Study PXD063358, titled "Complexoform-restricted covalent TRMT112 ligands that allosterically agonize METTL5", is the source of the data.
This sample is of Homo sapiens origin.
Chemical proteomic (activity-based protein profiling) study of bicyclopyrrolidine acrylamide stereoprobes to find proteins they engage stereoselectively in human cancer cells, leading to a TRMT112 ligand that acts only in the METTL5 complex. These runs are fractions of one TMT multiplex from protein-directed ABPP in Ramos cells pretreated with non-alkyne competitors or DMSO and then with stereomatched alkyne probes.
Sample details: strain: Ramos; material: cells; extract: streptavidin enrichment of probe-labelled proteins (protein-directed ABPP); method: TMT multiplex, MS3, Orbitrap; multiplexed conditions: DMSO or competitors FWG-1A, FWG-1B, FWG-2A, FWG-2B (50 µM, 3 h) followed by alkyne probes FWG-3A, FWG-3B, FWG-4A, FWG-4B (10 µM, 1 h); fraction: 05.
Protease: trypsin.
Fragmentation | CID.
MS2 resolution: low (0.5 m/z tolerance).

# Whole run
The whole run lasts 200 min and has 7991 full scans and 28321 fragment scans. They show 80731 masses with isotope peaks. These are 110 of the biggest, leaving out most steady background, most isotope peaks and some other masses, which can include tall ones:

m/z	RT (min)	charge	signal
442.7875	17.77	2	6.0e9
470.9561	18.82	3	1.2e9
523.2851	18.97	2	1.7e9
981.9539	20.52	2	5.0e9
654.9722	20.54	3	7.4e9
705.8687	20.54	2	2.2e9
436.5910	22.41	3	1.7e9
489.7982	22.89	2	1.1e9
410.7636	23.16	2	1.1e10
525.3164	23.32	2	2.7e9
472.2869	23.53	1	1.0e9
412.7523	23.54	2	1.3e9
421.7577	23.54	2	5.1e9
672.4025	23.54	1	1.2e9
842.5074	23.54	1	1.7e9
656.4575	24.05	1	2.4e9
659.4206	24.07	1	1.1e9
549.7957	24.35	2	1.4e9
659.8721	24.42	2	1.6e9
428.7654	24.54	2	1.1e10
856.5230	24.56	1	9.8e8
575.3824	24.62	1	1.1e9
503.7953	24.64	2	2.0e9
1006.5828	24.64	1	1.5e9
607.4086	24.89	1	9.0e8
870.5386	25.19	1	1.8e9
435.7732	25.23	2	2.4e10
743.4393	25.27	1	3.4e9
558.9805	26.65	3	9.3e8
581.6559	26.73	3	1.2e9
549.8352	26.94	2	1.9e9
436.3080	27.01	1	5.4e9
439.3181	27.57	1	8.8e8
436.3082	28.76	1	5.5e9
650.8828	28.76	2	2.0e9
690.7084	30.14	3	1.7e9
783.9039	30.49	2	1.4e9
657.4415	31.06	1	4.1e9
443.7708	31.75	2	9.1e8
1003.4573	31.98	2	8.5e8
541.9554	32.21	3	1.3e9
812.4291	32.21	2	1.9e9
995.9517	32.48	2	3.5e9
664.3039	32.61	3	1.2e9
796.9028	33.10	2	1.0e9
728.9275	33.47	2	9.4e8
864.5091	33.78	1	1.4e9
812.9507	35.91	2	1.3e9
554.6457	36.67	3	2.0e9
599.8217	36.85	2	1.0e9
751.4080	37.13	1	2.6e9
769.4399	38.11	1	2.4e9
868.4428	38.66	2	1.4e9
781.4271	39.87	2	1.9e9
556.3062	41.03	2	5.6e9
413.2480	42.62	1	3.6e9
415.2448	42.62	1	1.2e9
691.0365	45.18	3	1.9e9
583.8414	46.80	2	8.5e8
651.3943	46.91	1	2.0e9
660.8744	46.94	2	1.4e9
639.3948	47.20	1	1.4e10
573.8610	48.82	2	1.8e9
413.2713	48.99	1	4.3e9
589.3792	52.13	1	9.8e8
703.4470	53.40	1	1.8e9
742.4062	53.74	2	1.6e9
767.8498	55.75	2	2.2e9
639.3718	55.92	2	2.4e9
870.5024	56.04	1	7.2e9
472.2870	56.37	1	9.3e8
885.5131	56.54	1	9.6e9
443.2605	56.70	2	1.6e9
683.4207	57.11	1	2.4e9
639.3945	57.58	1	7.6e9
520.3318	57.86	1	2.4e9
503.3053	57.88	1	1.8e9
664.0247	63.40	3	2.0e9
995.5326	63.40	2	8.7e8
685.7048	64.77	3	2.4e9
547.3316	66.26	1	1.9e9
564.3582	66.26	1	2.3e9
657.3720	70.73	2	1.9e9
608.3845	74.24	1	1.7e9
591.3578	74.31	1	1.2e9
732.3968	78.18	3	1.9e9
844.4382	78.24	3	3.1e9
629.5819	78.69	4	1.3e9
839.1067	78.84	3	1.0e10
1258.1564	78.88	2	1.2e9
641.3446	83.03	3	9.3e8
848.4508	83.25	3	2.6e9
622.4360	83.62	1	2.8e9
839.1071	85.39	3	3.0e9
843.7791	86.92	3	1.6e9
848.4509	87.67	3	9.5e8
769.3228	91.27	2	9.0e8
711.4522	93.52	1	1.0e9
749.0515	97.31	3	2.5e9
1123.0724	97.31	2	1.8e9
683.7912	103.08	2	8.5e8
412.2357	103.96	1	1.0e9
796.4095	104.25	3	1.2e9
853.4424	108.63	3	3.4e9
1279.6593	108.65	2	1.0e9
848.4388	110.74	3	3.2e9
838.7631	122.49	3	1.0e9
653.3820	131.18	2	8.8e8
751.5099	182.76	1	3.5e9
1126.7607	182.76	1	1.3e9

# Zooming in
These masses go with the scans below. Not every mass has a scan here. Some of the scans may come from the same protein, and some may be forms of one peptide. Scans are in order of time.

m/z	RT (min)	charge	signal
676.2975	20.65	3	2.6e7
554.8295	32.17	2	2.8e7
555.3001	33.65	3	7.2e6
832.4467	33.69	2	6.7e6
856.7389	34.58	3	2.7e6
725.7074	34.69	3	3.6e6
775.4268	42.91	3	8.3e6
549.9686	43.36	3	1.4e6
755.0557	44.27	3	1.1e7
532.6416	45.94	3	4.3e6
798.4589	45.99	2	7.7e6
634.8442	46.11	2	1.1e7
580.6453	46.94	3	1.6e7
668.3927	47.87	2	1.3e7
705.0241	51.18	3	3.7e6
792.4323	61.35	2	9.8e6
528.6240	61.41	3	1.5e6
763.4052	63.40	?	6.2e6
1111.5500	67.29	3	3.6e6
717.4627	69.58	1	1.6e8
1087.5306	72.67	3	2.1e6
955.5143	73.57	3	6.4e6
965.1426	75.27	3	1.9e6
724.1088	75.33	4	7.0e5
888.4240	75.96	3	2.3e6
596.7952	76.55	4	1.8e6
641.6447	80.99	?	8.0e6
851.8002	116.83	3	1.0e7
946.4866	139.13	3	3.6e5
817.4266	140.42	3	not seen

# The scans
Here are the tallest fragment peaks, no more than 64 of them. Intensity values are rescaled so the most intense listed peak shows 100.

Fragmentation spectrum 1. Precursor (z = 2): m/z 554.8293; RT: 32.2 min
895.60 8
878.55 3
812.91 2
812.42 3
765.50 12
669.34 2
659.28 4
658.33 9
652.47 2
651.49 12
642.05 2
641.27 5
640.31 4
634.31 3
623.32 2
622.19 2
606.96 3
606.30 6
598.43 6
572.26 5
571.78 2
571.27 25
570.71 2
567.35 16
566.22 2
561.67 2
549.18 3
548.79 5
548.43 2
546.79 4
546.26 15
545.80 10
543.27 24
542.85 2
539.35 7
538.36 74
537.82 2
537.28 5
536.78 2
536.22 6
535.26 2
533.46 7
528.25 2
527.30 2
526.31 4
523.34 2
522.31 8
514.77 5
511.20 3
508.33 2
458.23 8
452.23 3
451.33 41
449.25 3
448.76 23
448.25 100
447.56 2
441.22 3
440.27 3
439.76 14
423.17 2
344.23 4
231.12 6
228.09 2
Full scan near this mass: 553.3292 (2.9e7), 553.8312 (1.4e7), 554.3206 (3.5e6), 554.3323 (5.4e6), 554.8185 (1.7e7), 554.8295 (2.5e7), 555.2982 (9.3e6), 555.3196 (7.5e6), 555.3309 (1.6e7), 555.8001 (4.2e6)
What each peak is: [(231.12, "b2"), (344.23, "b3"), (439.76, "y5 2+"), (440.27, "b4-H2O"), (451.33, "y1"), (452.23, "y1 isotope"), (458.23, "b4"), (538.36, "y2"), (539.35, "y2 isotope"), (545.80, "prec-H2O 2+"), (571.27, "b5"), (640.31, "b6-H2O"), (641.27, "b6-NH3"), (651.49, "y3"), (652.47, "y3 isotope"), (658.33, "b6"), (659.28, "b6 isotope"), (765.50, "y4"), (878.55, "y5")]
Best candidate: TELNLSK[TMTpro]
Estimated confidence: very strong
From: ORC ubiquitin ligase 1 (OBI1, Q5W0B1)

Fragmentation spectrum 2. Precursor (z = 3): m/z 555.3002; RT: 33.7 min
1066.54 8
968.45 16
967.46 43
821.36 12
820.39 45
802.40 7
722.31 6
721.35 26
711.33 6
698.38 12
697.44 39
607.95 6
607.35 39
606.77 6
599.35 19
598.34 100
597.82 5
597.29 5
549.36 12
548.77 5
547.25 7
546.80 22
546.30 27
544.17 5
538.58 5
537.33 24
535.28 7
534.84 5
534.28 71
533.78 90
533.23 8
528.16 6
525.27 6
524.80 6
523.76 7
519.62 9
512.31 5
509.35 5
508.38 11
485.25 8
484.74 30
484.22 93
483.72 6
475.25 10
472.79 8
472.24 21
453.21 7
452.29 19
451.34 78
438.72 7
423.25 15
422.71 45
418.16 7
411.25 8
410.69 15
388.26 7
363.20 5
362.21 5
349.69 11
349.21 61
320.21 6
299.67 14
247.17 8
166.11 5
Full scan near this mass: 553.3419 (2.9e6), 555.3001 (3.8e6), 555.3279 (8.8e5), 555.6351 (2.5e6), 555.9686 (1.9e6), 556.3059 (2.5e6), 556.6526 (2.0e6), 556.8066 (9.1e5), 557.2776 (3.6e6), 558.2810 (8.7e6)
What each peak is: [(299.67, "y2 2+"), (349.21, "y3 2+"), (410.69, "b5 2+"), (422.71, "y4 2+"), (451.34, "y1"), (452.29, "y1 isotope"), (472.24, "y5 2+"), (475.25, "b6-H2O 2+"), (484.22, "b6 2+"), (533.78, "b7 2+"), (549.36, "prec-H2O 3+"), (598.34, "y2"), (599.35, "y2 isotope"), (607.35, "b8 2+"), (697.44, "y3"), (698.38, "y3 isotope"), (721.35, "b4"), (722.31, "b4 isotope"), (802.40, "b5-H2O"), (820.39, "b5"), (821.36, "b5 isotope"), (967.46, "b6"), (968.45, "b6 isotope"), (1066.54, "b7")]
Best candidate: [TMTpro]-ETGEVM[Oxidation]VM[Oxidation]K[TMTpro]
Estimated confidence: very strong
From: LIM domain kinase 1 (LIMK1, P53667)

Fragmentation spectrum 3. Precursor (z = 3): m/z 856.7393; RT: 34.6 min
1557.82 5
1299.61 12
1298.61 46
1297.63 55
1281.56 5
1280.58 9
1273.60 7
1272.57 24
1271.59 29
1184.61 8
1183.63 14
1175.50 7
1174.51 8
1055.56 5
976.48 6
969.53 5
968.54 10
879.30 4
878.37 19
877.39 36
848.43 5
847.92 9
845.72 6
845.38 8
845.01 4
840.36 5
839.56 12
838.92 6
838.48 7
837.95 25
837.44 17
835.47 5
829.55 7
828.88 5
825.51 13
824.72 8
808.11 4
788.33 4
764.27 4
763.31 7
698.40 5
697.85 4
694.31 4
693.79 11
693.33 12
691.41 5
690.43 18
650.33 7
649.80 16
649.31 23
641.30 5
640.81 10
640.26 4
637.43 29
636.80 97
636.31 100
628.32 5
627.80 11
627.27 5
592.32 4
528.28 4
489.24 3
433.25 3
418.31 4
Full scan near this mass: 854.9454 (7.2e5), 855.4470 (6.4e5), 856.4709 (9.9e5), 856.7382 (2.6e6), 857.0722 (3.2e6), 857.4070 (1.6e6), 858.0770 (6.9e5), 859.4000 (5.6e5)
What each peak is: [(418.31, "y3"), (433.25, "b1"), (489.24, "y4"), (627.27, "y11-H2O 2+"), (636.31, "y11 2+"), (649.31, "y5"), (690.43, "b4"), (691.41, "b4 isotope"), (693.33, "y12 2+"), (697.85, "b10 2+"), (763.31, "y6"), (764.27, "y6 isotope"), (825.51, "a5"), (835.47, "b5-H2O"), (837.44, "b13-H2O 2+"), (877.39, "y7"), (878.37, "y7 isotope"), (968.54, "b6"), (969.53, "b6 isotope"), (976.48, "y8"), (1055.56, "b7"), (1174.51, "y10"), (1175.50, "y10 isotope"), (1183.63, "b8"), (1184.61, "b8 isotope"), (1271.59, "y11"), (1272.57, "y11 isotope"), (1280.58, "b9-NH3"), (1281.56, "b9-NH3 isotope"), (1297.63, "b9"), (1298.61, "b9 isotope")]
Best candidate: [TMTpro]-QSGLYDSQNPPTVNNC[Carbamidomethyl]AQDR
Estimated confidence: very strong
From: Formin-binding protein 1 (FNBP1, Q96RU3)

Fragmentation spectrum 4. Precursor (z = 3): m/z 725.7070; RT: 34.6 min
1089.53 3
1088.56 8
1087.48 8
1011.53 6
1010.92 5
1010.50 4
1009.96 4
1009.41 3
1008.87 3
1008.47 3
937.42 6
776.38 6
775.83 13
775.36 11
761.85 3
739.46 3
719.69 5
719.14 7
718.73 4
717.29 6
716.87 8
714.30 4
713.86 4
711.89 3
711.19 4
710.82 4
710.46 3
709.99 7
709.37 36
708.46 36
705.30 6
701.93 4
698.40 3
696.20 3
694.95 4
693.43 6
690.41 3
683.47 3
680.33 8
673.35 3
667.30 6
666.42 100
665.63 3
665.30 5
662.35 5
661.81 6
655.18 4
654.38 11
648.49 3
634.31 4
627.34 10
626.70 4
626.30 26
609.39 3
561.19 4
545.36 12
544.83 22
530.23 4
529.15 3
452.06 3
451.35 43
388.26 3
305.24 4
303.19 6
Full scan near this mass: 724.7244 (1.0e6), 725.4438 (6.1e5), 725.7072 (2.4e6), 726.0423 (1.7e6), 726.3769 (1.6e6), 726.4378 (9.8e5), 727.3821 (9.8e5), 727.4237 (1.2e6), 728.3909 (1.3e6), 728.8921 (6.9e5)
What each peak is: [(303.19, "y2"), (529.15, "y4"), (626.30, "y5"), (666.42, "y11 2+"), (739.46, "y6"), (775.83, "b12 2+"), (1087.48, "y9")]
Best candidate: [TMTpro]-RGGATPEDFSNLPPEQR
Estimated confidence: strong
From: a variant or close relative of Formin-binding protein 1 (FNBP1, Q96RU3)

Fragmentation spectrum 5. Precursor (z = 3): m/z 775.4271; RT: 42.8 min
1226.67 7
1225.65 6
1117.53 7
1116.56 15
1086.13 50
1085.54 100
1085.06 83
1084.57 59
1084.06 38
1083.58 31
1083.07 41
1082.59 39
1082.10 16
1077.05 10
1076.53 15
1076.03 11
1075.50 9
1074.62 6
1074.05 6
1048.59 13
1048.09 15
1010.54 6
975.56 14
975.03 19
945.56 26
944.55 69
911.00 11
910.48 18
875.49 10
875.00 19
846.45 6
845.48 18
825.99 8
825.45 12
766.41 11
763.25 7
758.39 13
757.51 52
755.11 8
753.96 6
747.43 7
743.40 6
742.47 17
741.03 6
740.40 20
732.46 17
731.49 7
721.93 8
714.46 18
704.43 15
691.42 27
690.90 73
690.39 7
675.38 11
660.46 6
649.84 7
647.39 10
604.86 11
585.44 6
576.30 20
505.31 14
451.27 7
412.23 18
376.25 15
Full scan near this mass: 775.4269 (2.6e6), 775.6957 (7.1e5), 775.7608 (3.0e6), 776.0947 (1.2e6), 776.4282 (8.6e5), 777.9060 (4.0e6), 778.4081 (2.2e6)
What each peak is: [(376.25, "y3 or b1"), (505.31, "b2 or y4"), (576.30, "y5"), (604.86, "b6 2+"), (647.39, "b4"), (675.38, "y6"), (690.90, "b8 2+"), (731.49, "b9-H2O 2+"), (740.40, "b9 2+"), (825.45, "b11 2+"), (845.48, "y8"), (846.45, "y8 isotope"), (875.00, "y14 2+ or b12 2+"), (910.48, "y15 2+ or b13 2+"), (944.55, "y9"), (945.56, "y9 isotope"), (975.03, "y16 2+ or b14 2+"), (1076.03, "b16 2+"), (1116.56, "y11"), (1117.53, "y11 isotope")]
Best candidate: [TMTpro]-AEAAEK[TMTpro]GDVGLVAENSR
Estimated confidence: very strong
From: DNA ligase 1 (LIG1, P18858)

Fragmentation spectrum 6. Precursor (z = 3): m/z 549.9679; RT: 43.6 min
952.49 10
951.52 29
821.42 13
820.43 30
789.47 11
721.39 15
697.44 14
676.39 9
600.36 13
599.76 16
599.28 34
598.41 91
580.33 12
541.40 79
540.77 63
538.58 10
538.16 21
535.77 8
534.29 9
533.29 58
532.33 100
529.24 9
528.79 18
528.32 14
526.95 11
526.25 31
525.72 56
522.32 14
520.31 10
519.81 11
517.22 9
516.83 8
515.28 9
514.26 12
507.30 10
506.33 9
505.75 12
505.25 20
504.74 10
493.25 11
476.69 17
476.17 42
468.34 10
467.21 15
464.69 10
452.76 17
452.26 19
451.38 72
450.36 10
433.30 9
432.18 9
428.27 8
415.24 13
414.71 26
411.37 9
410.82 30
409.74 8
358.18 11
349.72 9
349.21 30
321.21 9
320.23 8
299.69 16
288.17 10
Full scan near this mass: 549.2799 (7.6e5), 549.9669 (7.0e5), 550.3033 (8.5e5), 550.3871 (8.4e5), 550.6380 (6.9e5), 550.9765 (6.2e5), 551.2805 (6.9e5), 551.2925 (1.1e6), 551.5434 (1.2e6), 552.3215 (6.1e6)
Compared with scan 2, this peptide measures about 16.00 Da lighter. Shared peaks include scan 2's b4, b5, b5 2+, y1, y2 and y3. Moved by the same mass, divided by the ion's charge: that scan's b6 to 951.52, b6 2+ to 476.17, b7 2+ to 525.72, y4 2+ to 414.71.
What each peak is: [(410.82, "b5 2+"), (414.71, "y4 2+"), (451.38, "y1"), (452.26, "y1 isotope"), (476.17, "b6 2+"), (507.30, "a2"), (525.72, "b7 2+"), (528.79, "y6 2+"), (598.41, "y2"), (697.44, "y3"), (721.39, "b4"), (820.43, "b5"), (821.42, "b5 isotope"), (951.52, "b6"), (952.49, "b6 isotope")]
Best candidate: [TMTpro]-ETGEVMVM[Oxidation]K[TMTpro]
Estimated confidence: very strong
From: LIM domain kinase 1 (LIMK1, P53667)

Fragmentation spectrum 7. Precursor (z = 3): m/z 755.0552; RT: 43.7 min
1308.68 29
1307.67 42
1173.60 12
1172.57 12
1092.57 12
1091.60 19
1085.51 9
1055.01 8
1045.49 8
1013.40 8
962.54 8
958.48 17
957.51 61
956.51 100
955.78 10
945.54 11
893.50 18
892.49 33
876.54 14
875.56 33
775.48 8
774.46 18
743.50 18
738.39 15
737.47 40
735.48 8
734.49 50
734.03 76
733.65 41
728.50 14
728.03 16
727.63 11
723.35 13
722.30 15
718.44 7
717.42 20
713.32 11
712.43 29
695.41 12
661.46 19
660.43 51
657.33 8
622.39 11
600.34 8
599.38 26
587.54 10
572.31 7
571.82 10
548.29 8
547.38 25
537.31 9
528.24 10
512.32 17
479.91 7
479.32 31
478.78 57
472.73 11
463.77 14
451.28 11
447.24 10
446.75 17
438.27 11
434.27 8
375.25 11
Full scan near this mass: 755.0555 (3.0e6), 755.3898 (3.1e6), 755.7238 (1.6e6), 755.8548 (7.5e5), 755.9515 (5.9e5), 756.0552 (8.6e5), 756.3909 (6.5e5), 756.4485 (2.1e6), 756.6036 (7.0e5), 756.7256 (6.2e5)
What each peak is: [(375.25, "y3"), (434.27, "b1"), (463.77, "y12 3+"), (478.78, "y8 2+"), (512.32, "y4"), (547.38, "b2"), (548.29, "b2 isotope"), (599.38, "y5"), (600.34, "y5 isotope"), (660.43, "b3"), (661.46, "b3 isotope"), (712.43, "y6"), (713.32, "y6 isotope"), (717.42, "b4"), (718.44, "b4 isotope"), (774.46, "b5"), (775.48, "b5 isotope"), (875.56, "b6"), (956.51, "y8"), (957.51, "y8 isotope"), (962.54, "b7"), (1045.49, "b17 2+"), (1085.51, "y9"), (1091.60, "b8"), (1092.57, "b8 isotope"), (1172.57, "y10"), (1307.67, "b10"), (1308.68, "b10 isotope")]
Best candidate: [TMTpro]-EIIGGTSESEPM[Oxidation]LSHTVR
Estimated confidence: very strong
From: ORC ubiquitin ligase 1 (OBI1, Q5W0B1)

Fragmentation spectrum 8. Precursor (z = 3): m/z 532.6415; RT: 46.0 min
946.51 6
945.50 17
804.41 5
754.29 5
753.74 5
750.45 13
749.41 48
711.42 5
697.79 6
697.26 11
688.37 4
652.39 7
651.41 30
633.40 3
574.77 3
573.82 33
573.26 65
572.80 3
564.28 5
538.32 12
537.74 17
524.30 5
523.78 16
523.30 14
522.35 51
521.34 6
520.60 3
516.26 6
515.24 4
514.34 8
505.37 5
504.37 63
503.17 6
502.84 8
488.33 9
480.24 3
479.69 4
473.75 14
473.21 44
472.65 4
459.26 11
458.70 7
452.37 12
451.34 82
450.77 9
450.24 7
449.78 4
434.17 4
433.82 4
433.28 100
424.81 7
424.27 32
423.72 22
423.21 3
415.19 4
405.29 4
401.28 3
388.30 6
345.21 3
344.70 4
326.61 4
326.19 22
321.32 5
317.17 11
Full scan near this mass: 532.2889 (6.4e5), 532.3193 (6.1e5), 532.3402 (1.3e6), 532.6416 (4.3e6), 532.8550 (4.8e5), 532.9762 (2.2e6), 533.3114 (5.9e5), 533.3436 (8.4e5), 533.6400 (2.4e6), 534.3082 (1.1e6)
What each peak is: [(326.19, "y3 2+"), (423.72, "b5 2+"), (433.28, "y1-H2O"), (451.34, "y1"), (452.37, "y1 isotope"), (473.21, "b6 2+"), (504.37, "y2-H2O"), (522.35, "y2"), (523.30, "y2 isotope"), (573.26, "b8 2+"), (633.40, "y3-H2O"), (651.41, "y3"), (652.39, "y3 isotope"), (749.41, "b4"), (945.50, "b6"), (946.51, "b6 isotope")]
Best candidate: [TMTpro]-LSDEPVEAK[TMTpro]
Estimated confidence: very strong
From: Ribonuclease H2 subunit B (RNASEH2B, Q5TBB1)

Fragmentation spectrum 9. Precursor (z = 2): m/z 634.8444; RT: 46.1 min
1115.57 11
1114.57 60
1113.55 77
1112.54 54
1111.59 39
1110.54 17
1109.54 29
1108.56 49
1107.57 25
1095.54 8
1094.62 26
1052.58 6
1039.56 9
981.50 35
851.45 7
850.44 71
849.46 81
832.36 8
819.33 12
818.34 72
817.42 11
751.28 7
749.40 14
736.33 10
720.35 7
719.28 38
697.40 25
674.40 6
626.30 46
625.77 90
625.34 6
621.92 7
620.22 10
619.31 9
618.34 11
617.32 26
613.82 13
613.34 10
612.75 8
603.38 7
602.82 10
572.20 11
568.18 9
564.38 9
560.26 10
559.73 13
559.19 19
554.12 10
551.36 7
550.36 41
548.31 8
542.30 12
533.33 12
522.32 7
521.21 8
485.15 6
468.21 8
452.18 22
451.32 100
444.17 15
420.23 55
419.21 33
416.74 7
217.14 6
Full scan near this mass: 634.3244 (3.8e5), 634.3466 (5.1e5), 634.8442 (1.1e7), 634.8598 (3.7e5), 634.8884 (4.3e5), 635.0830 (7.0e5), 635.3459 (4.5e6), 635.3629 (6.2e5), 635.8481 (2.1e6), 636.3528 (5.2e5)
What each peak is: [(419.21, "y3"), (420.23, "b1"), (533.33, "b2"), (548.31, "y4"), (603.38, "b3-NH3"), (620.22, "b3"), (625.77, "prec-H2O 2+"), (736.33, "y6"), (849.46, "y7"), (981.50, "b6"), (1094.62, "b7"), (1095.54, "b7 isotope")]
Best candidate: [TMTpro]-DISTEMIR
Estimated confidence: very strong
From: Disks large-associated protein 5 (DLGAP5, Q15398)

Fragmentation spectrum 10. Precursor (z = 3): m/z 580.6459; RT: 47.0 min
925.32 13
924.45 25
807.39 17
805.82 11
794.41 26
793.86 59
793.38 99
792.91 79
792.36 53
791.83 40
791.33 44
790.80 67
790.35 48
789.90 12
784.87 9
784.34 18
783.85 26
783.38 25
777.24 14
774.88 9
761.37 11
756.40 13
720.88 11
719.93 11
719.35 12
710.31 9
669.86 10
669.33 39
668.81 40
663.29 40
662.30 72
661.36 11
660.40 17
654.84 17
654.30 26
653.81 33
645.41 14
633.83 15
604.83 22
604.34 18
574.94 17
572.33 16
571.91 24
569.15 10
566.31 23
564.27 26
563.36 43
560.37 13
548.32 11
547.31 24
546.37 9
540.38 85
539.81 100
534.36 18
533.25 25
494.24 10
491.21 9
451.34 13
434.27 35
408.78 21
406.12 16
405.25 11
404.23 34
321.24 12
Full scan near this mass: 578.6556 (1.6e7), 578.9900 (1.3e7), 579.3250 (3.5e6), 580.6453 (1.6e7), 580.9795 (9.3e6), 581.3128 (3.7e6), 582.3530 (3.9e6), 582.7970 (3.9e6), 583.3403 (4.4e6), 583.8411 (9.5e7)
What each peak is: [(404.23, "y3"), (405.25, "y3 isotope"), (408.78, "b4 2+"), (434.27, "b1"), (533.25, "y4"), (539.81, "b6 2+"), (547.31, "b2"), (548.32, "b2 isotope"), (574.94, "prec-H2O 3+"), (604.83, "b7 2+"), (653.81, "y10 2+"), (660.40, "b3"), (662.30, "y5"), (663.29, "y5 isotope"), (668.81, "b8 2+"), (719.35, "b9 2+"), (777.24, "y6"), (783.38, "b10 2+"), (924.45, "y7"), (925.32, "y7 isotope")]
Best candidate: [TMTpro]-ELIRFDEETQR
Estimated confidence: very strong
From: LIM domain kinase 1 (LIMK1, P53667)

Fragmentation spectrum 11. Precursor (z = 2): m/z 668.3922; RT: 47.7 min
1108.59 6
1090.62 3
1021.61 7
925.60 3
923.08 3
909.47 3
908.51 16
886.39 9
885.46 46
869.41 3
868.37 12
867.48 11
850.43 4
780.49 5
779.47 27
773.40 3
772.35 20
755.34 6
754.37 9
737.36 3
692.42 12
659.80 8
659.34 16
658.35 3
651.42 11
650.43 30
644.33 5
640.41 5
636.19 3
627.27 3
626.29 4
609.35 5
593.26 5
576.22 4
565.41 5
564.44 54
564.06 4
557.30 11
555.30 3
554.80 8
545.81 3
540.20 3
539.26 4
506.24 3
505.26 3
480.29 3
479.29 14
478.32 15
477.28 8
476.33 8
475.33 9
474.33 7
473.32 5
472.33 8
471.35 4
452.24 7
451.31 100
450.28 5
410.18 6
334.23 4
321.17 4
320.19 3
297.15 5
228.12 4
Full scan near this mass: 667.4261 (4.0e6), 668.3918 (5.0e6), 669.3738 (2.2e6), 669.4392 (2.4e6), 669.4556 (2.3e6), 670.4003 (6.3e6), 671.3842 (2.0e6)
What each peak is: [(228.12, "b2"), (297.15, "b3-H2O"), (410.18, "b4-H2O"), (451.31, "y1"), (452.24, "y1 isotope"), (539.26, "b5-H2O"), (554.80, "y7 2+"), (557.30, "b5"), (564.44, "y2"), (565.41, "y2 isotope"), (626.29, "b6-H2O"), (644.33, "b6"), (659.34, "prec-H2O 2+"), (692.42, "y3"), (754.37, "b7-H2O"), (772.35, "b7"), (773.40, "b7 isotope"), (779.47, "y4"), (780.49, "y4 isotope"), (867.48, "b8-H2O"), (868.37, "b8-NH3"), (869.41, "b8-NH3 isotope"), (885.46, "b8"), (886.39, "b8 isotope"), (908.51, "y5"), (909.47, "y5 isotope"), (1021.61, "y6"), (1090.62, "y7-H2O"), (1108.59, "y7")]
Best candidate: NLSLESQIK[TMTpro]
Estimated confidence: very strong
From: ORC ubiquitin ligase 1 (OBI1, Q5W0B1)

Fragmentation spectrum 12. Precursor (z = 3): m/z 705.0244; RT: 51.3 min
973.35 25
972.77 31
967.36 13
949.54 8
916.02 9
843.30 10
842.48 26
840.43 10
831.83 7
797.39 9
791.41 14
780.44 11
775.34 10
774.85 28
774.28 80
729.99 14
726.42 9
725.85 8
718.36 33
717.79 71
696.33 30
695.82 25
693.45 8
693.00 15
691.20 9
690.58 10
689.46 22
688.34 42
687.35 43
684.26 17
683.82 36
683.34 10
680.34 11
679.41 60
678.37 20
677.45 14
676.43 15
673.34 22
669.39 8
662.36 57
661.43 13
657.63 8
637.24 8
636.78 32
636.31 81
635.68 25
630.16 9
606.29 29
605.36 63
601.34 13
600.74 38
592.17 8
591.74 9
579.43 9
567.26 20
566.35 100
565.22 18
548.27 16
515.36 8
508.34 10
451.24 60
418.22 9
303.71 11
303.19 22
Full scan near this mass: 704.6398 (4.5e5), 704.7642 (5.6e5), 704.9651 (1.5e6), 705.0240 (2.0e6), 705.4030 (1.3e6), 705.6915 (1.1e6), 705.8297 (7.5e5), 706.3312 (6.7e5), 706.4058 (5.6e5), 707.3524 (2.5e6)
What each peak is: [(451.24, "y1"), (565.22, "b8 2+"), (566.35, "y2"), (567.26, "y2 isotope"), (600.74, "b9 2+"), (636.31, "b10 2+"), (661.43, "y3-H2O"), (679.41, "y3"), (680.34, "y3 isotope"), (717.79, "b11 2+"), (774.28, "b12 2+"), (780.44, "b5"), (831.83, "b13 2+"), (842.48, "y4"), (843.30, "y4 isotope")]
Best candidate: [TMTpro]-TSSEASM[Oxidation]DAAYLDK[TMTpro]
Estimated confidence: strong
From: ORC ubiquitin ligase 1 (OBI1, Q5W0B1)

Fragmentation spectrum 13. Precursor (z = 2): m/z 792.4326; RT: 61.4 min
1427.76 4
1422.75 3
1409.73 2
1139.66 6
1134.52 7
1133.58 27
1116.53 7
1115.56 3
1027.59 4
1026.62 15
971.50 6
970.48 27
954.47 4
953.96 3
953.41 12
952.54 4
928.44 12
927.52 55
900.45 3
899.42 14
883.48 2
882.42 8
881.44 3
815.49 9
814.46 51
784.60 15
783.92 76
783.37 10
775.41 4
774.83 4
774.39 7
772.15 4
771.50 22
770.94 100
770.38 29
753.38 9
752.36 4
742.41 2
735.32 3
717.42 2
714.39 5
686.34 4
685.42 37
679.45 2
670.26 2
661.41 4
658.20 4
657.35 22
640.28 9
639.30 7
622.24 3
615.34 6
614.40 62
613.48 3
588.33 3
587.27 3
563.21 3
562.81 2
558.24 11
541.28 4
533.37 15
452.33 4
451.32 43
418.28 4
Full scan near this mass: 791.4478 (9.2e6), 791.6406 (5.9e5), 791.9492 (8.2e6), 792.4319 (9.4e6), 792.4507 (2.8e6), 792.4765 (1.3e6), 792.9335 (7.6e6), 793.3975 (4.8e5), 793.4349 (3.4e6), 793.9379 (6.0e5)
What each peak is: [(451.32, "y1"), (452.33, "y1 isotope"), (541.28, "b5-NH3"), (558.24, "b5"), (614.40, "y2"), (615.34, "y2 isotope"), (639.30, "b6-H2O"), (640.28, "b6-NH3"), (657.35, "b6"), (658.20, "b6 isotope"), (685.42, "y3"), (686.34, "y3 isotope"), (742.41, "a7"), (752.36, "b7-H2O"), (753.38, "b7-NH3"), (770.38, "b7"), (783.37, "prec-H2O 2+"), (814.46, "y4"), (815.49, "y4 isotope"), (881.44, "b8-H2O"), (882.42, "b8-NH3"), (883.48, "b8-NH3 isotope"), (899.42, "b8"), (900.45, "b8 isotope"), (927.52, "y5"), (928.44, "y5 isotope"), (952.54, "b9-H2O"), (953.41, "b9-NH3"), (970.48, "b9"), (971.50, "b9 isotope"), (1026.62, "y6"), (1027.59, "y6 isotope"), (1115.56, "b10-H2O"), (1116.53, "b10-NH3"), (1133.58, "b10"), (1134.52, "b10 isotope"), (1139.66, "y7")]
Best candidate: NDSQLVIEAYK[TMTpro]
Estimated confidence: very strong
From: Formin-binding protein 1 (FNBP1, Q96RU3)

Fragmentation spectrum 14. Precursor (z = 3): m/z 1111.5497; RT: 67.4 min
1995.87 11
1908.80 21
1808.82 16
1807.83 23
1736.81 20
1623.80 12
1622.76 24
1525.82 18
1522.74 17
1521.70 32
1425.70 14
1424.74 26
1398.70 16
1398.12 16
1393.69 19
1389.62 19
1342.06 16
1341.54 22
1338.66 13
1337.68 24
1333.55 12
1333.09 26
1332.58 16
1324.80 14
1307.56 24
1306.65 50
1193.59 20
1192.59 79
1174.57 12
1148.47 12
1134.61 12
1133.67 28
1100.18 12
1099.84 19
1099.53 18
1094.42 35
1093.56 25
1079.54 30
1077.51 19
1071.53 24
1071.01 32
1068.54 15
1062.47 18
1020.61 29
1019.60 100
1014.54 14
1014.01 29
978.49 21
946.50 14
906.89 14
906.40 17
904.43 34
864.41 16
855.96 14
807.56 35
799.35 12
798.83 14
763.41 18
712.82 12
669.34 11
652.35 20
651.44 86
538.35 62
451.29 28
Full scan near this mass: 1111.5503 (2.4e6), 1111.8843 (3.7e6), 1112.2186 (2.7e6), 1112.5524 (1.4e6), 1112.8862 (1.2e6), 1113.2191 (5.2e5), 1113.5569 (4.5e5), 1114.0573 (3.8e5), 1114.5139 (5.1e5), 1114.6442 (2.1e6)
What each peak is: [(451.29, "y1"), (538.35, "y2"), (651.44, "y3"), (652.35, "y3 isotope"), (669.34, "y10 2+"), (712.82, "y11 2+"), (763.41, "y12 2+"), (798.83, "y13 2+"), (807.56, "y5"), (855.96, "y14 2+"), (864.41, "b5"), (904.43, "b14 2+"), (906.40, "y15 2+"), (978.49, "b6"), (1014.01, "y17 2+"), (1019.60, "y7"), (1020.61, "y7 isotope"), (1071.01, "y18 2+"), (1079.54, "b7"), (1133.67, "y8"), (1134.61, "y8 isotope"), (1148.47, "b19-H2O 2+"), (1174.57, "b8-H2O"), (1192.59, "b8"), (1193.59, "b8 isotope"), (1306.65, "b9"), (1307.56, "b9 isotope"), (1332.58, "b23-H2O 2+"), (1337.68, "y10"), (1338.66, "y10 isotope"), (1341.54, "b23 2+"), (1393.69, "b10"), (1398.12, "b24 2+"), (1424.74, "y11"), (1425.70, "y11 isotope"), (1521.70, "b11"), (1522.74, "b11 isotope"), (1525.82, "y12"), (1622.76, "b12"), (1623.80, "b12 isotope"), (1736.81, "b13"), (1807.83, "b14"), (1808.82, "b14 isotope"), (1908.80, "b15"), (1995.87, "b16")]
Best candidate: [TMTpro]-VDSEENTLNSQTNATSGM[Oxidation]NPDGVLSK[TMTpro]
Estimated confidence: very strong
From: Disks large-associated protein 5 (DLGAP5, Q15398)

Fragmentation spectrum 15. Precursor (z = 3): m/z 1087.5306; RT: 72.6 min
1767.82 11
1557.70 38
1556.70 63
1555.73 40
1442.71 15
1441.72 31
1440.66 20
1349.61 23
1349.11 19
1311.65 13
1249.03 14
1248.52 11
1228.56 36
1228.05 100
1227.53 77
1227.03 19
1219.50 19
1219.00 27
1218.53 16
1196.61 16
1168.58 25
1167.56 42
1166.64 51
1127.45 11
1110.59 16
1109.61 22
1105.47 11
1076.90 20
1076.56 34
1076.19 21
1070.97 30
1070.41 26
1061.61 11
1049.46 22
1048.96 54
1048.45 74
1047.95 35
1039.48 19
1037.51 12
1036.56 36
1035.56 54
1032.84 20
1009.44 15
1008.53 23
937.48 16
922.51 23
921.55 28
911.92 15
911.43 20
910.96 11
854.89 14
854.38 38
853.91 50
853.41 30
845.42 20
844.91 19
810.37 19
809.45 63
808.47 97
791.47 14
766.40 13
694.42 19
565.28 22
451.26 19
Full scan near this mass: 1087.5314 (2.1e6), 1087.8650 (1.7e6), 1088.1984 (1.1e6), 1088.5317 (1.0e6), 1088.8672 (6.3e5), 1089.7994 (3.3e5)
What each peak is: [(451.26, "y1 or a2"), (565.28, "y2"), (694.42, "y3"), (766.40, "b5"), (791.47, "y4-NH3"), (808.47, "y4"), (809.45, "y4 isotope"), (853.91, "y12 2+"), (911.43, "y13 2+"), (921.55, "y5"), (937.48, "b7"), (1008.53, "b8"), (1009.44, "b8 isotope"), (1032.84, "y15 2+"), (1035.56, "y6"), (1036.56, "y6 isotope"), (1048.45, "b18 2+"), (1076.56, "y16 2+"), (1109.61, "b9"), (1110.59, "b9 isotope"), (1127.45, "y17 2+"), (1166.64, "y7"), (1167.56, "y7 isotope"), (1196.61, "b10"), (1219.50, "y19 2+"), (1227.53, "b21 2+"), (1248.52, "y20 2+"), (1311.65, "b11"), (1349.11, "b23 2+"), (1440.66, "b12"), (1555.73, "b13")]
Best candidate: [TMTpro]-SSSSLGNATSDEDPNTNIMNINENK[TMTpro]
Estimated confidence: very strong
From: Cell division cycle-associated protein 2 (CDCA2, Q69YH5)

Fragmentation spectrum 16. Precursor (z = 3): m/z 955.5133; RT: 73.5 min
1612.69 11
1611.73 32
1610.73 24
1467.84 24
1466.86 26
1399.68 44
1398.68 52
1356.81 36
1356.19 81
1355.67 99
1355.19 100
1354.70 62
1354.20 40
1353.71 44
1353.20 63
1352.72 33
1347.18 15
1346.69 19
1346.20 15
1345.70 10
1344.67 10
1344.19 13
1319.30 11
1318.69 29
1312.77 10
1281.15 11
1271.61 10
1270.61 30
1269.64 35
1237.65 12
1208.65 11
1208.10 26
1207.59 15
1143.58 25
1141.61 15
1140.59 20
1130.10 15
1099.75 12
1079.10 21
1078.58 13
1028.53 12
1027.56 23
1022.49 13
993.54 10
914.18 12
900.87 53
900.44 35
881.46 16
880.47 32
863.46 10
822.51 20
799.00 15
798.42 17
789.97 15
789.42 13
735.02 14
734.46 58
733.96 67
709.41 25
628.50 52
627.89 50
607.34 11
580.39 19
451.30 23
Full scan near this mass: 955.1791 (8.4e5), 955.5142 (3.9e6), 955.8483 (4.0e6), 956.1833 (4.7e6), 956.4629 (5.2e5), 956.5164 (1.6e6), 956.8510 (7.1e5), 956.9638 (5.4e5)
What each peak is: [(451.30, "y1"), (580.39, "y2"), (607.34, "b3"), (627.89, "y5 2+"), (709.41, "y3"), (733.96, "y7 2+"), (798.42, "y8 2+"), (822.51, "y4"), (863.46, "b6-NH3 or y9 2+"), (880.47, "b6"), (881.46, "b6 isotope"), (993.54, "y11 2+"), (1022.49, "b13 2+"), (1027.56, "b7"), (1028.53, "b7 isotope"), (1078.58, "b14 2+"), (1130.10, "y14 2+"), (1140.59, "b8"), (1141.61, "b8 isotope"), (1143.58, "b15 2+"), (1208.10, "b16 2+"), (1237.65, "y16 2+ or y5-NH3"), (1269.64, "b9"), (1270.61, "b9 isotope"), (1398.68, "b10"), (1399.68, "b10 isotope"), (1466.86, "y7"), (1467.84, "y7 isotope"), (1610.73, "b12")]
Best candidate: [TMTpro]-SSQGSEFLEEPDK[TMTpro]LEEK[TMTpro]
Estimated confidence: very strong
From: ORC ubiquitin ligase 1 (OBI1, Q5W0B1)

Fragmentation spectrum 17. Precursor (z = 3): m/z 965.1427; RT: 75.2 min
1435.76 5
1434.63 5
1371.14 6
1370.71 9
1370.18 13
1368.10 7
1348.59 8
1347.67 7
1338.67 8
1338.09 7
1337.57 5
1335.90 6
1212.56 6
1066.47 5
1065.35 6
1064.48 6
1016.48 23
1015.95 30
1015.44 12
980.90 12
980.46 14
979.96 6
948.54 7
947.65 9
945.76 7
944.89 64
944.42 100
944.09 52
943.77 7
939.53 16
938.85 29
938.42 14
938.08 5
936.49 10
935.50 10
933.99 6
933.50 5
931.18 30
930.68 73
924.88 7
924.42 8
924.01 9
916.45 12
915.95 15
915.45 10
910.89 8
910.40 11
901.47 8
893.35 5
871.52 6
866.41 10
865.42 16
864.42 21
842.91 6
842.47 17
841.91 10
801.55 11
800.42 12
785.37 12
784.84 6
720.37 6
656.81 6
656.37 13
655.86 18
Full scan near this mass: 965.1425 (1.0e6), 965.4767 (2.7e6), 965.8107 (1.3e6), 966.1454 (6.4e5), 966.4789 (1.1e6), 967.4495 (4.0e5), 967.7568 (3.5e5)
What each peak is: [(655.86, "b6 2+"), (720.37, "b7 2+"), (841.91, "b9 2+"), (864.42, "y7"), (915.95, "b10 2+"), (935.50, "y8"), (980.46, "b11 2+"), (1015.95, "b12 2+"), (1064.48, "y9")]
Best candidate: [TMTpro]-EK[TMTpro]EAEDEENFEAPAFLNM[Oxidation]R
Estimated confidence: strong
From: Cell division cycle-associated protein 2 (CDCA2, Q69YH5)

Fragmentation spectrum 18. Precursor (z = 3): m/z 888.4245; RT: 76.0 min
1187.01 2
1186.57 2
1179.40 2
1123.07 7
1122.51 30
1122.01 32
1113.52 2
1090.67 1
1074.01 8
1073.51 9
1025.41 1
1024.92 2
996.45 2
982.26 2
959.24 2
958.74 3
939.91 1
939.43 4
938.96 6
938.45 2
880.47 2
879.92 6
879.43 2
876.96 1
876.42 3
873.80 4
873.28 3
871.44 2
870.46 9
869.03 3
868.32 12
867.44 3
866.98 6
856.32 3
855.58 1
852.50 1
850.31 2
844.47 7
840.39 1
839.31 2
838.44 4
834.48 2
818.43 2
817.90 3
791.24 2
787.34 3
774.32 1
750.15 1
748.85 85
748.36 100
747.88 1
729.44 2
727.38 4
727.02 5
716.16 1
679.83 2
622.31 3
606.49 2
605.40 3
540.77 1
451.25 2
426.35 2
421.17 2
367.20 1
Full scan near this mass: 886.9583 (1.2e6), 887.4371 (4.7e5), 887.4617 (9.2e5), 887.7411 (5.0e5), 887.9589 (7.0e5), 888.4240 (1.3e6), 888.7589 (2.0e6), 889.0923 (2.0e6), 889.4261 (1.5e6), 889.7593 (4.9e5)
What each peak is: [(622.31, "y7 2+"), (748.36, "y16 3+"), (787.34, "b8"), (817.90, "y10 2+"), (938.96, "y12 2+"), (1073.51, "y15 2+"), (1122.01, "y16 2+")]
Best candidate: SGFEPPGDIEFEDYTQPM[Oxidation]K[TMTpro]R
Estimated confidence: strong
From: Formin-binding protein 1 (FNBP1, Q96RU3)

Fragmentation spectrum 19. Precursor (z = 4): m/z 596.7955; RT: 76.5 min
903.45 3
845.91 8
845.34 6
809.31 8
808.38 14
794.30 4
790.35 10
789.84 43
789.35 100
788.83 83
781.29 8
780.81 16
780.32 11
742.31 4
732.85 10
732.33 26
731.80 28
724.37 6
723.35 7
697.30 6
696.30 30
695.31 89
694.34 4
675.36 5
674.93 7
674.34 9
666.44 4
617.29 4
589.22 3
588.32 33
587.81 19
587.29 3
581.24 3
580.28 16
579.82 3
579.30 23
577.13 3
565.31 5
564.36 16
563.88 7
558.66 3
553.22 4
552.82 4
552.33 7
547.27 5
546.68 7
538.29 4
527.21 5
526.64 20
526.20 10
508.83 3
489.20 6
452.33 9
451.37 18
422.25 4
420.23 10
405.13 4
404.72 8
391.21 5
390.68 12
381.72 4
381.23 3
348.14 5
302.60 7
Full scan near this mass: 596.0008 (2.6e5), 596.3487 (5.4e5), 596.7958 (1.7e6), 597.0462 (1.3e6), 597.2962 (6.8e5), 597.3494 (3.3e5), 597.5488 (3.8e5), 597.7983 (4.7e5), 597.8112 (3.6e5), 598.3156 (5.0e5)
What each peak is: [(420.23, "b1"), (526.64, "y13 3+"), (674.34, "y11 2+"), (695.31, "b3"), (696.30, "b3 isotope"), (731.80, "y12 2+"), (789.35, "y13 2+"), (808.38, "b4"), (809.31, "b4 isotope"), (845.91, "y14 2+")]
Best candidate: [TMTpro]-DC[Carbamidomethyl]DINDDEFLHLPAHLR
Estimated confidence: very strong
From: Mitochondrial import inner membrane translocase subunit Tim29 (TIMM29, Q9BSF4)

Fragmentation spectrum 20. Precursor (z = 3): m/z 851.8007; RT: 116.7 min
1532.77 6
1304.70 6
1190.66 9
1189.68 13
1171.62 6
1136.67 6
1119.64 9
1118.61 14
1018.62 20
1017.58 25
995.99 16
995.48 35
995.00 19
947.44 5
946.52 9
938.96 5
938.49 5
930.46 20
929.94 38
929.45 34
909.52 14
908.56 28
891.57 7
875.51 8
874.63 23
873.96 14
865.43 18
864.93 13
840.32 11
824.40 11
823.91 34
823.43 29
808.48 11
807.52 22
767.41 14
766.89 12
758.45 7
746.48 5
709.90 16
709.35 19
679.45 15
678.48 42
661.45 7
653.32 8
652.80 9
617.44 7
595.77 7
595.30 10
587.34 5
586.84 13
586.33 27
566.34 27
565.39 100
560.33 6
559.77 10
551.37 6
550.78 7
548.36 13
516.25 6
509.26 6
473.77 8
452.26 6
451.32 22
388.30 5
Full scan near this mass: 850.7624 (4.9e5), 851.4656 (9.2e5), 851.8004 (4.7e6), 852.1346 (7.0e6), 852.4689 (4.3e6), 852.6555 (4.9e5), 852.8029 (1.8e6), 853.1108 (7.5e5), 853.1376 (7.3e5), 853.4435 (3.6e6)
What each peak is: [(451.32, "y1"), (452.26, "y1 isotope"), (473.77, "b6 2+"), (509.26, "b7 2+"), (548.36, "y2-NH3"), (565.39, "y2"), (566.34, "y2 isotope"), (586.33, "b9-H2O 2+"), (595.30, "b9 2+"), (617.44, "b3"), (652.80, "b10 2+"), (661.45, "y3-NH3"), (678.48, "y3"), (679.45, "y3 isotope"), (709.35, "b11 2+ or y10-H2O 2+"), (746.48, "b4"), (766.89, "b12 2+"), (807.52, "y4"), (808.48, "y4 isotope"), (823.91, "b13 2+"), (840.32, "y13 2+"), (864.93, "b14-H2O 2+"), (873.96, "b14 2+"), (875.51, "b5"), (891.57, "y5-NH3"), (908.56, "y5"), (909.52, "y5 isotope"), (929.45, "b15-H2O 2+ or b6-NH3"), (938.96, "b15 2+"), (946.52, "b6"), (947.44, "b6 isotope"), (995.48, "b16 2+"), (1017.58, "b7"), (1018.62, "b7 isotope"), (1118.61, "b8"), (1136.67, "y7"), (1171.62, "b9-H2O"), (1189.68, "b9"), (1190.66, "b9 isotope"), (1304.70, "b10"), (1532.77, "b12")]
Best candidate: [TMTpro]-QALEEAATADLDITEINK[TMTpro]
Estimated confidence: very strong
From: Borealin (CDCA8, Q53HL2)

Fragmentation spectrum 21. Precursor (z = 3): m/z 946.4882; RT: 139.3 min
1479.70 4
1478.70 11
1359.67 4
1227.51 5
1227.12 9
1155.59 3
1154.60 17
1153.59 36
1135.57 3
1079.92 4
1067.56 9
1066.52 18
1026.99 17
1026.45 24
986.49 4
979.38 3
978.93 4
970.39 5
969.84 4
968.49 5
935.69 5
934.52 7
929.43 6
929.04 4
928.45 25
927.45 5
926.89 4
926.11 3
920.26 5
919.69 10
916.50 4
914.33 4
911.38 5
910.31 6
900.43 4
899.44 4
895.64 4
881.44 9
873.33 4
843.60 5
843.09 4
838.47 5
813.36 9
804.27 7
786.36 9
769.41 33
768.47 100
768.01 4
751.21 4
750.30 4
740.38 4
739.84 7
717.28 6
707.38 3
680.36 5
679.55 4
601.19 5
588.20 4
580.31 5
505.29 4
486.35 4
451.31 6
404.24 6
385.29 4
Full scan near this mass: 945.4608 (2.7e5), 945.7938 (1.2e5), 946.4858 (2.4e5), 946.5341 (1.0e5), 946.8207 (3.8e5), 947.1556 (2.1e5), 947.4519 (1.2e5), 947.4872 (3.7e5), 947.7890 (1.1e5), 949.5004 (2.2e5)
What each peak is: [(385.29, "y3"), (404.24, "b1"), (486.35, "y4"), (505.29, "b2"), (680.36, "y12 2+"), (739.84, "b11 2+"), (768.47, "y7"), (769.41, "y7 isotope"), (813.36, "b12 2+"), (838.47, "b5"), (843.09, "y15 2+"), (881.44, "y8"), (968.49, "y9"), (978.93, "b15 2+"), (1026.45, "b16-H2O 2+"), (1066.52, "b7"), (1067.56, "b7 isotope"), (1135.57, "b8-H2O"), (1153.59, "b8"), (1154.60, "b8 isotope"), (1227.12, "b20 2+"), (1359.67, "y12"), (1478.70, "b11"), (1479.70, "b11 isotope")]
Best candidate: [TMTpro]-VTFGEDLSPEVFDESLPANTPLR
Estimated confidence: very strong
From: Cell division cycle-associated protein 2 (CDCA2, Q69YH5)

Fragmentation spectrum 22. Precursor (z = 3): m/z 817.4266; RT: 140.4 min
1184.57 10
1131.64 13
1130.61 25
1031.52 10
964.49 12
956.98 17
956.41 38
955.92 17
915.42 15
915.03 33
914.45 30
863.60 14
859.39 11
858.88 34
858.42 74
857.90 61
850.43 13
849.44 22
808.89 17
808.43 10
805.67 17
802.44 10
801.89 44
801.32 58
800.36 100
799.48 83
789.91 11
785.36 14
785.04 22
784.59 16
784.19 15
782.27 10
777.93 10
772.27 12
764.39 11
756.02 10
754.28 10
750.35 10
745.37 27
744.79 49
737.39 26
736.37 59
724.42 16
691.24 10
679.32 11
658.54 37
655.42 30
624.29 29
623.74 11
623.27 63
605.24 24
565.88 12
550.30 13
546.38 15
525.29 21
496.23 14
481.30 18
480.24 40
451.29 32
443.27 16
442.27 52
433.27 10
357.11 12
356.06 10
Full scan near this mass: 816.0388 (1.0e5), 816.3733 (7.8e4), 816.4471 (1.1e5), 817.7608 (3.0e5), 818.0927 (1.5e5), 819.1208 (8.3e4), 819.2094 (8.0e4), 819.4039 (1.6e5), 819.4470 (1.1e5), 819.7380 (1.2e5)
What each peak is: [(433.27, "b1"), (442.27, "y4"), (443.27, "y4 isotope"), (525.29, "y5-H3PO4"), (546.38, "b2"), (605.24, "y5-H2O"), (623.27, "y5"), (736.37, "y6"), (737.39, "y6 isotope"), (744.79, "b11 2+"), (785.04, "prec-H3PO4 3+"), (801.89, "b12 2+"), (849.44, "y7"), (850.43, "y7 isotope"), (858.42, "b13 2+"), (914.45, "b14 2+"), (955.92, "b15-H3PO4 2+"), (1031.52, "b6"), (1130.61, "b7"), (1131.64, "b7 isotope")]
Best candidate: [TMTpro]-QLPDC[Carbamidomethyl]IVGEDGLILT[Phospho]PLGR
Estimated confidence: very strong
From: Sphingomyelin phosphodiesterase 4 (SMPD4, Q9NXE4)

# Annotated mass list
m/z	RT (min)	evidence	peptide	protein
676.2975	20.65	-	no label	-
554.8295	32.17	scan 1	TELNLSK[TMTpro]	OBI1
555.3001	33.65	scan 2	[TMTpro]-ETGEVM[Oxidation]VM[Oxidation]K[TMTpro]	LIMK1
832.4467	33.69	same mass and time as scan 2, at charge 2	[TMTpro]-ETGEVM[Oxidation]VM[Oxidation]K[TMTpro]	LIMK1
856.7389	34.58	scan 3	[TMTpro]-QSGLYDSQNPPTVNNC[Carbamidomethyl]AQDR	FNBP1
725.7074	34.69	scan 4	[TMTpro]-RGGATPEDFSNLPPEQR	a variant or close relative of FNBP1
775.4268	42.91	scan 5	[TMTpro]-AEAAEK[TMTpro]GDVGLVAENSR	LIG1
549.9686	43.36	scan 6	[TMTpro]-ETGEVMVM[Oxidation]K[TMTpro]	LIMK1
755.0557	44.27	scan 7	[TMTpro]-EIIGGTSESEPM[Oxidation]LSHTVR	OBI1
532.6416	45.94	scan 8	[TMTpro]-LSDEPVEAK[TMTpro]	RNASEH2B
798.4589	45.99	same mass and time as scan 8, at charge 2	[TMTpro]-LSDEPVEAK[TMTpro]	RNASEH2B
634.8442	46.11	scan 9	[TMTpro]-DISTEMIR	DLGAP5
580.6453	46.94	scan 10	[TMTpro]-ELIRFDEETQR	LIMK1
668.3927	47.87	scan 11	NLSLESQIK[TMTpro]	OBI1
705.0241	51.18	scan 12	[TMTpro]-TSSEASM[Oxidation]DAAYLDK[TMTpro]	OBI1
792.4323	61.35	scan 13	NDSQLVIEAYK[TMTpro]	FNBP1
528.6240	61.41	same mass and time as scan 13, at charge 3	NDSQLVIEAYK[TMTpro]	FNBP1
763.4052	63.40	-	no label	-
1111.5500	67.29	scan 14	[TMTpro]-VDSEENTLNSQTNATSGM[Oxidation]NPDGVLSK[TMTpro]	DLGAP5
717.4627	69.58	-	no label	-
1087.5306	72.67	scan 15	[TMTpro]-SSSSLGNATSDEDPNTNIMNINENK[TMTpro]	CDCA2
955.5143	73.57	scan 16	[TMTpro]-SSQGSEFLEEPDK[TMTpro]LEEK[TMTpro]	OBI1
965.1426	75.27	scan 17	[TMTpro]-EK[TMTpro]EAEDEENFEAPAFLNM[Oxidation]R	CDCA2
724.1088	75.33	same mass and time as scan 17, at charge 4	[TMTpro]-EK[TMTpro]EAEDEENFEAPAFLNM[Oxidation]R	CDCA2
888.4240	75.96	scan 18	SGFEPPGDIEFEDYTQPM[Oxidation]K[TMTpro]R	FNBP1
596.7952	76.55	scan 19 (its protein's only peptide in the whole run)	[TMTpro]-DC[Carbamidomethyl]DINDDEFLHLPAHLR	TIMM29 (rests on one peptide)
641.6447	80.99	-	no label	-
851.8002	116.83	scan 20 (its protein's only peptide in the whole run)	[TMTpro]-QALEEAATADLDITEINK[TMTpro]	CDCA8 (rests on one peptide)
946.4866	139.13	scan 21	[TMTpro]-VTFGEDLSPEVFDESLPANTPLR	CDCA2
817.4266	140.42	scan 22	[TMTpro]-QLPDC[Carbamidomethyl]IVGEDGLILT[Phospho]PLGR	SMPD4

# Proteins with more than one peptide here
- Scans 1, 7, 11, 12 and 16: 5 peptides of ORC ubiquitin ligase 1 (OBI1, Q5W0B1). These scans cover residues 67-84, 117-125, 524-537 and 570-593 of its 726 residues.
- Scans 2, 6 and 10: 2 peptides of LIM domain kinase 1 (LIMK1, P53667). These scans cover residues 360-379 of its 647 residues.
- Scans 3, 4, 13 and 18: 4 peptides of Formin-binding protein 1 (FNBP1, Q96RU3) or of its close relatives.
- Scans 9 and 14: 2 peptides of Disks large-associated protein 5 (DLGAP5, Q15398). These scans cover residues 13-20 and 264-289 of its 846 residues.
- Scans 15, 17 and 21: 3 peptides of Cell division cycle-associated protein 2 (CDCA2, Q69YH5). These scans cover residues 370-388, 393-415 and 665-689 of its 1023 residues.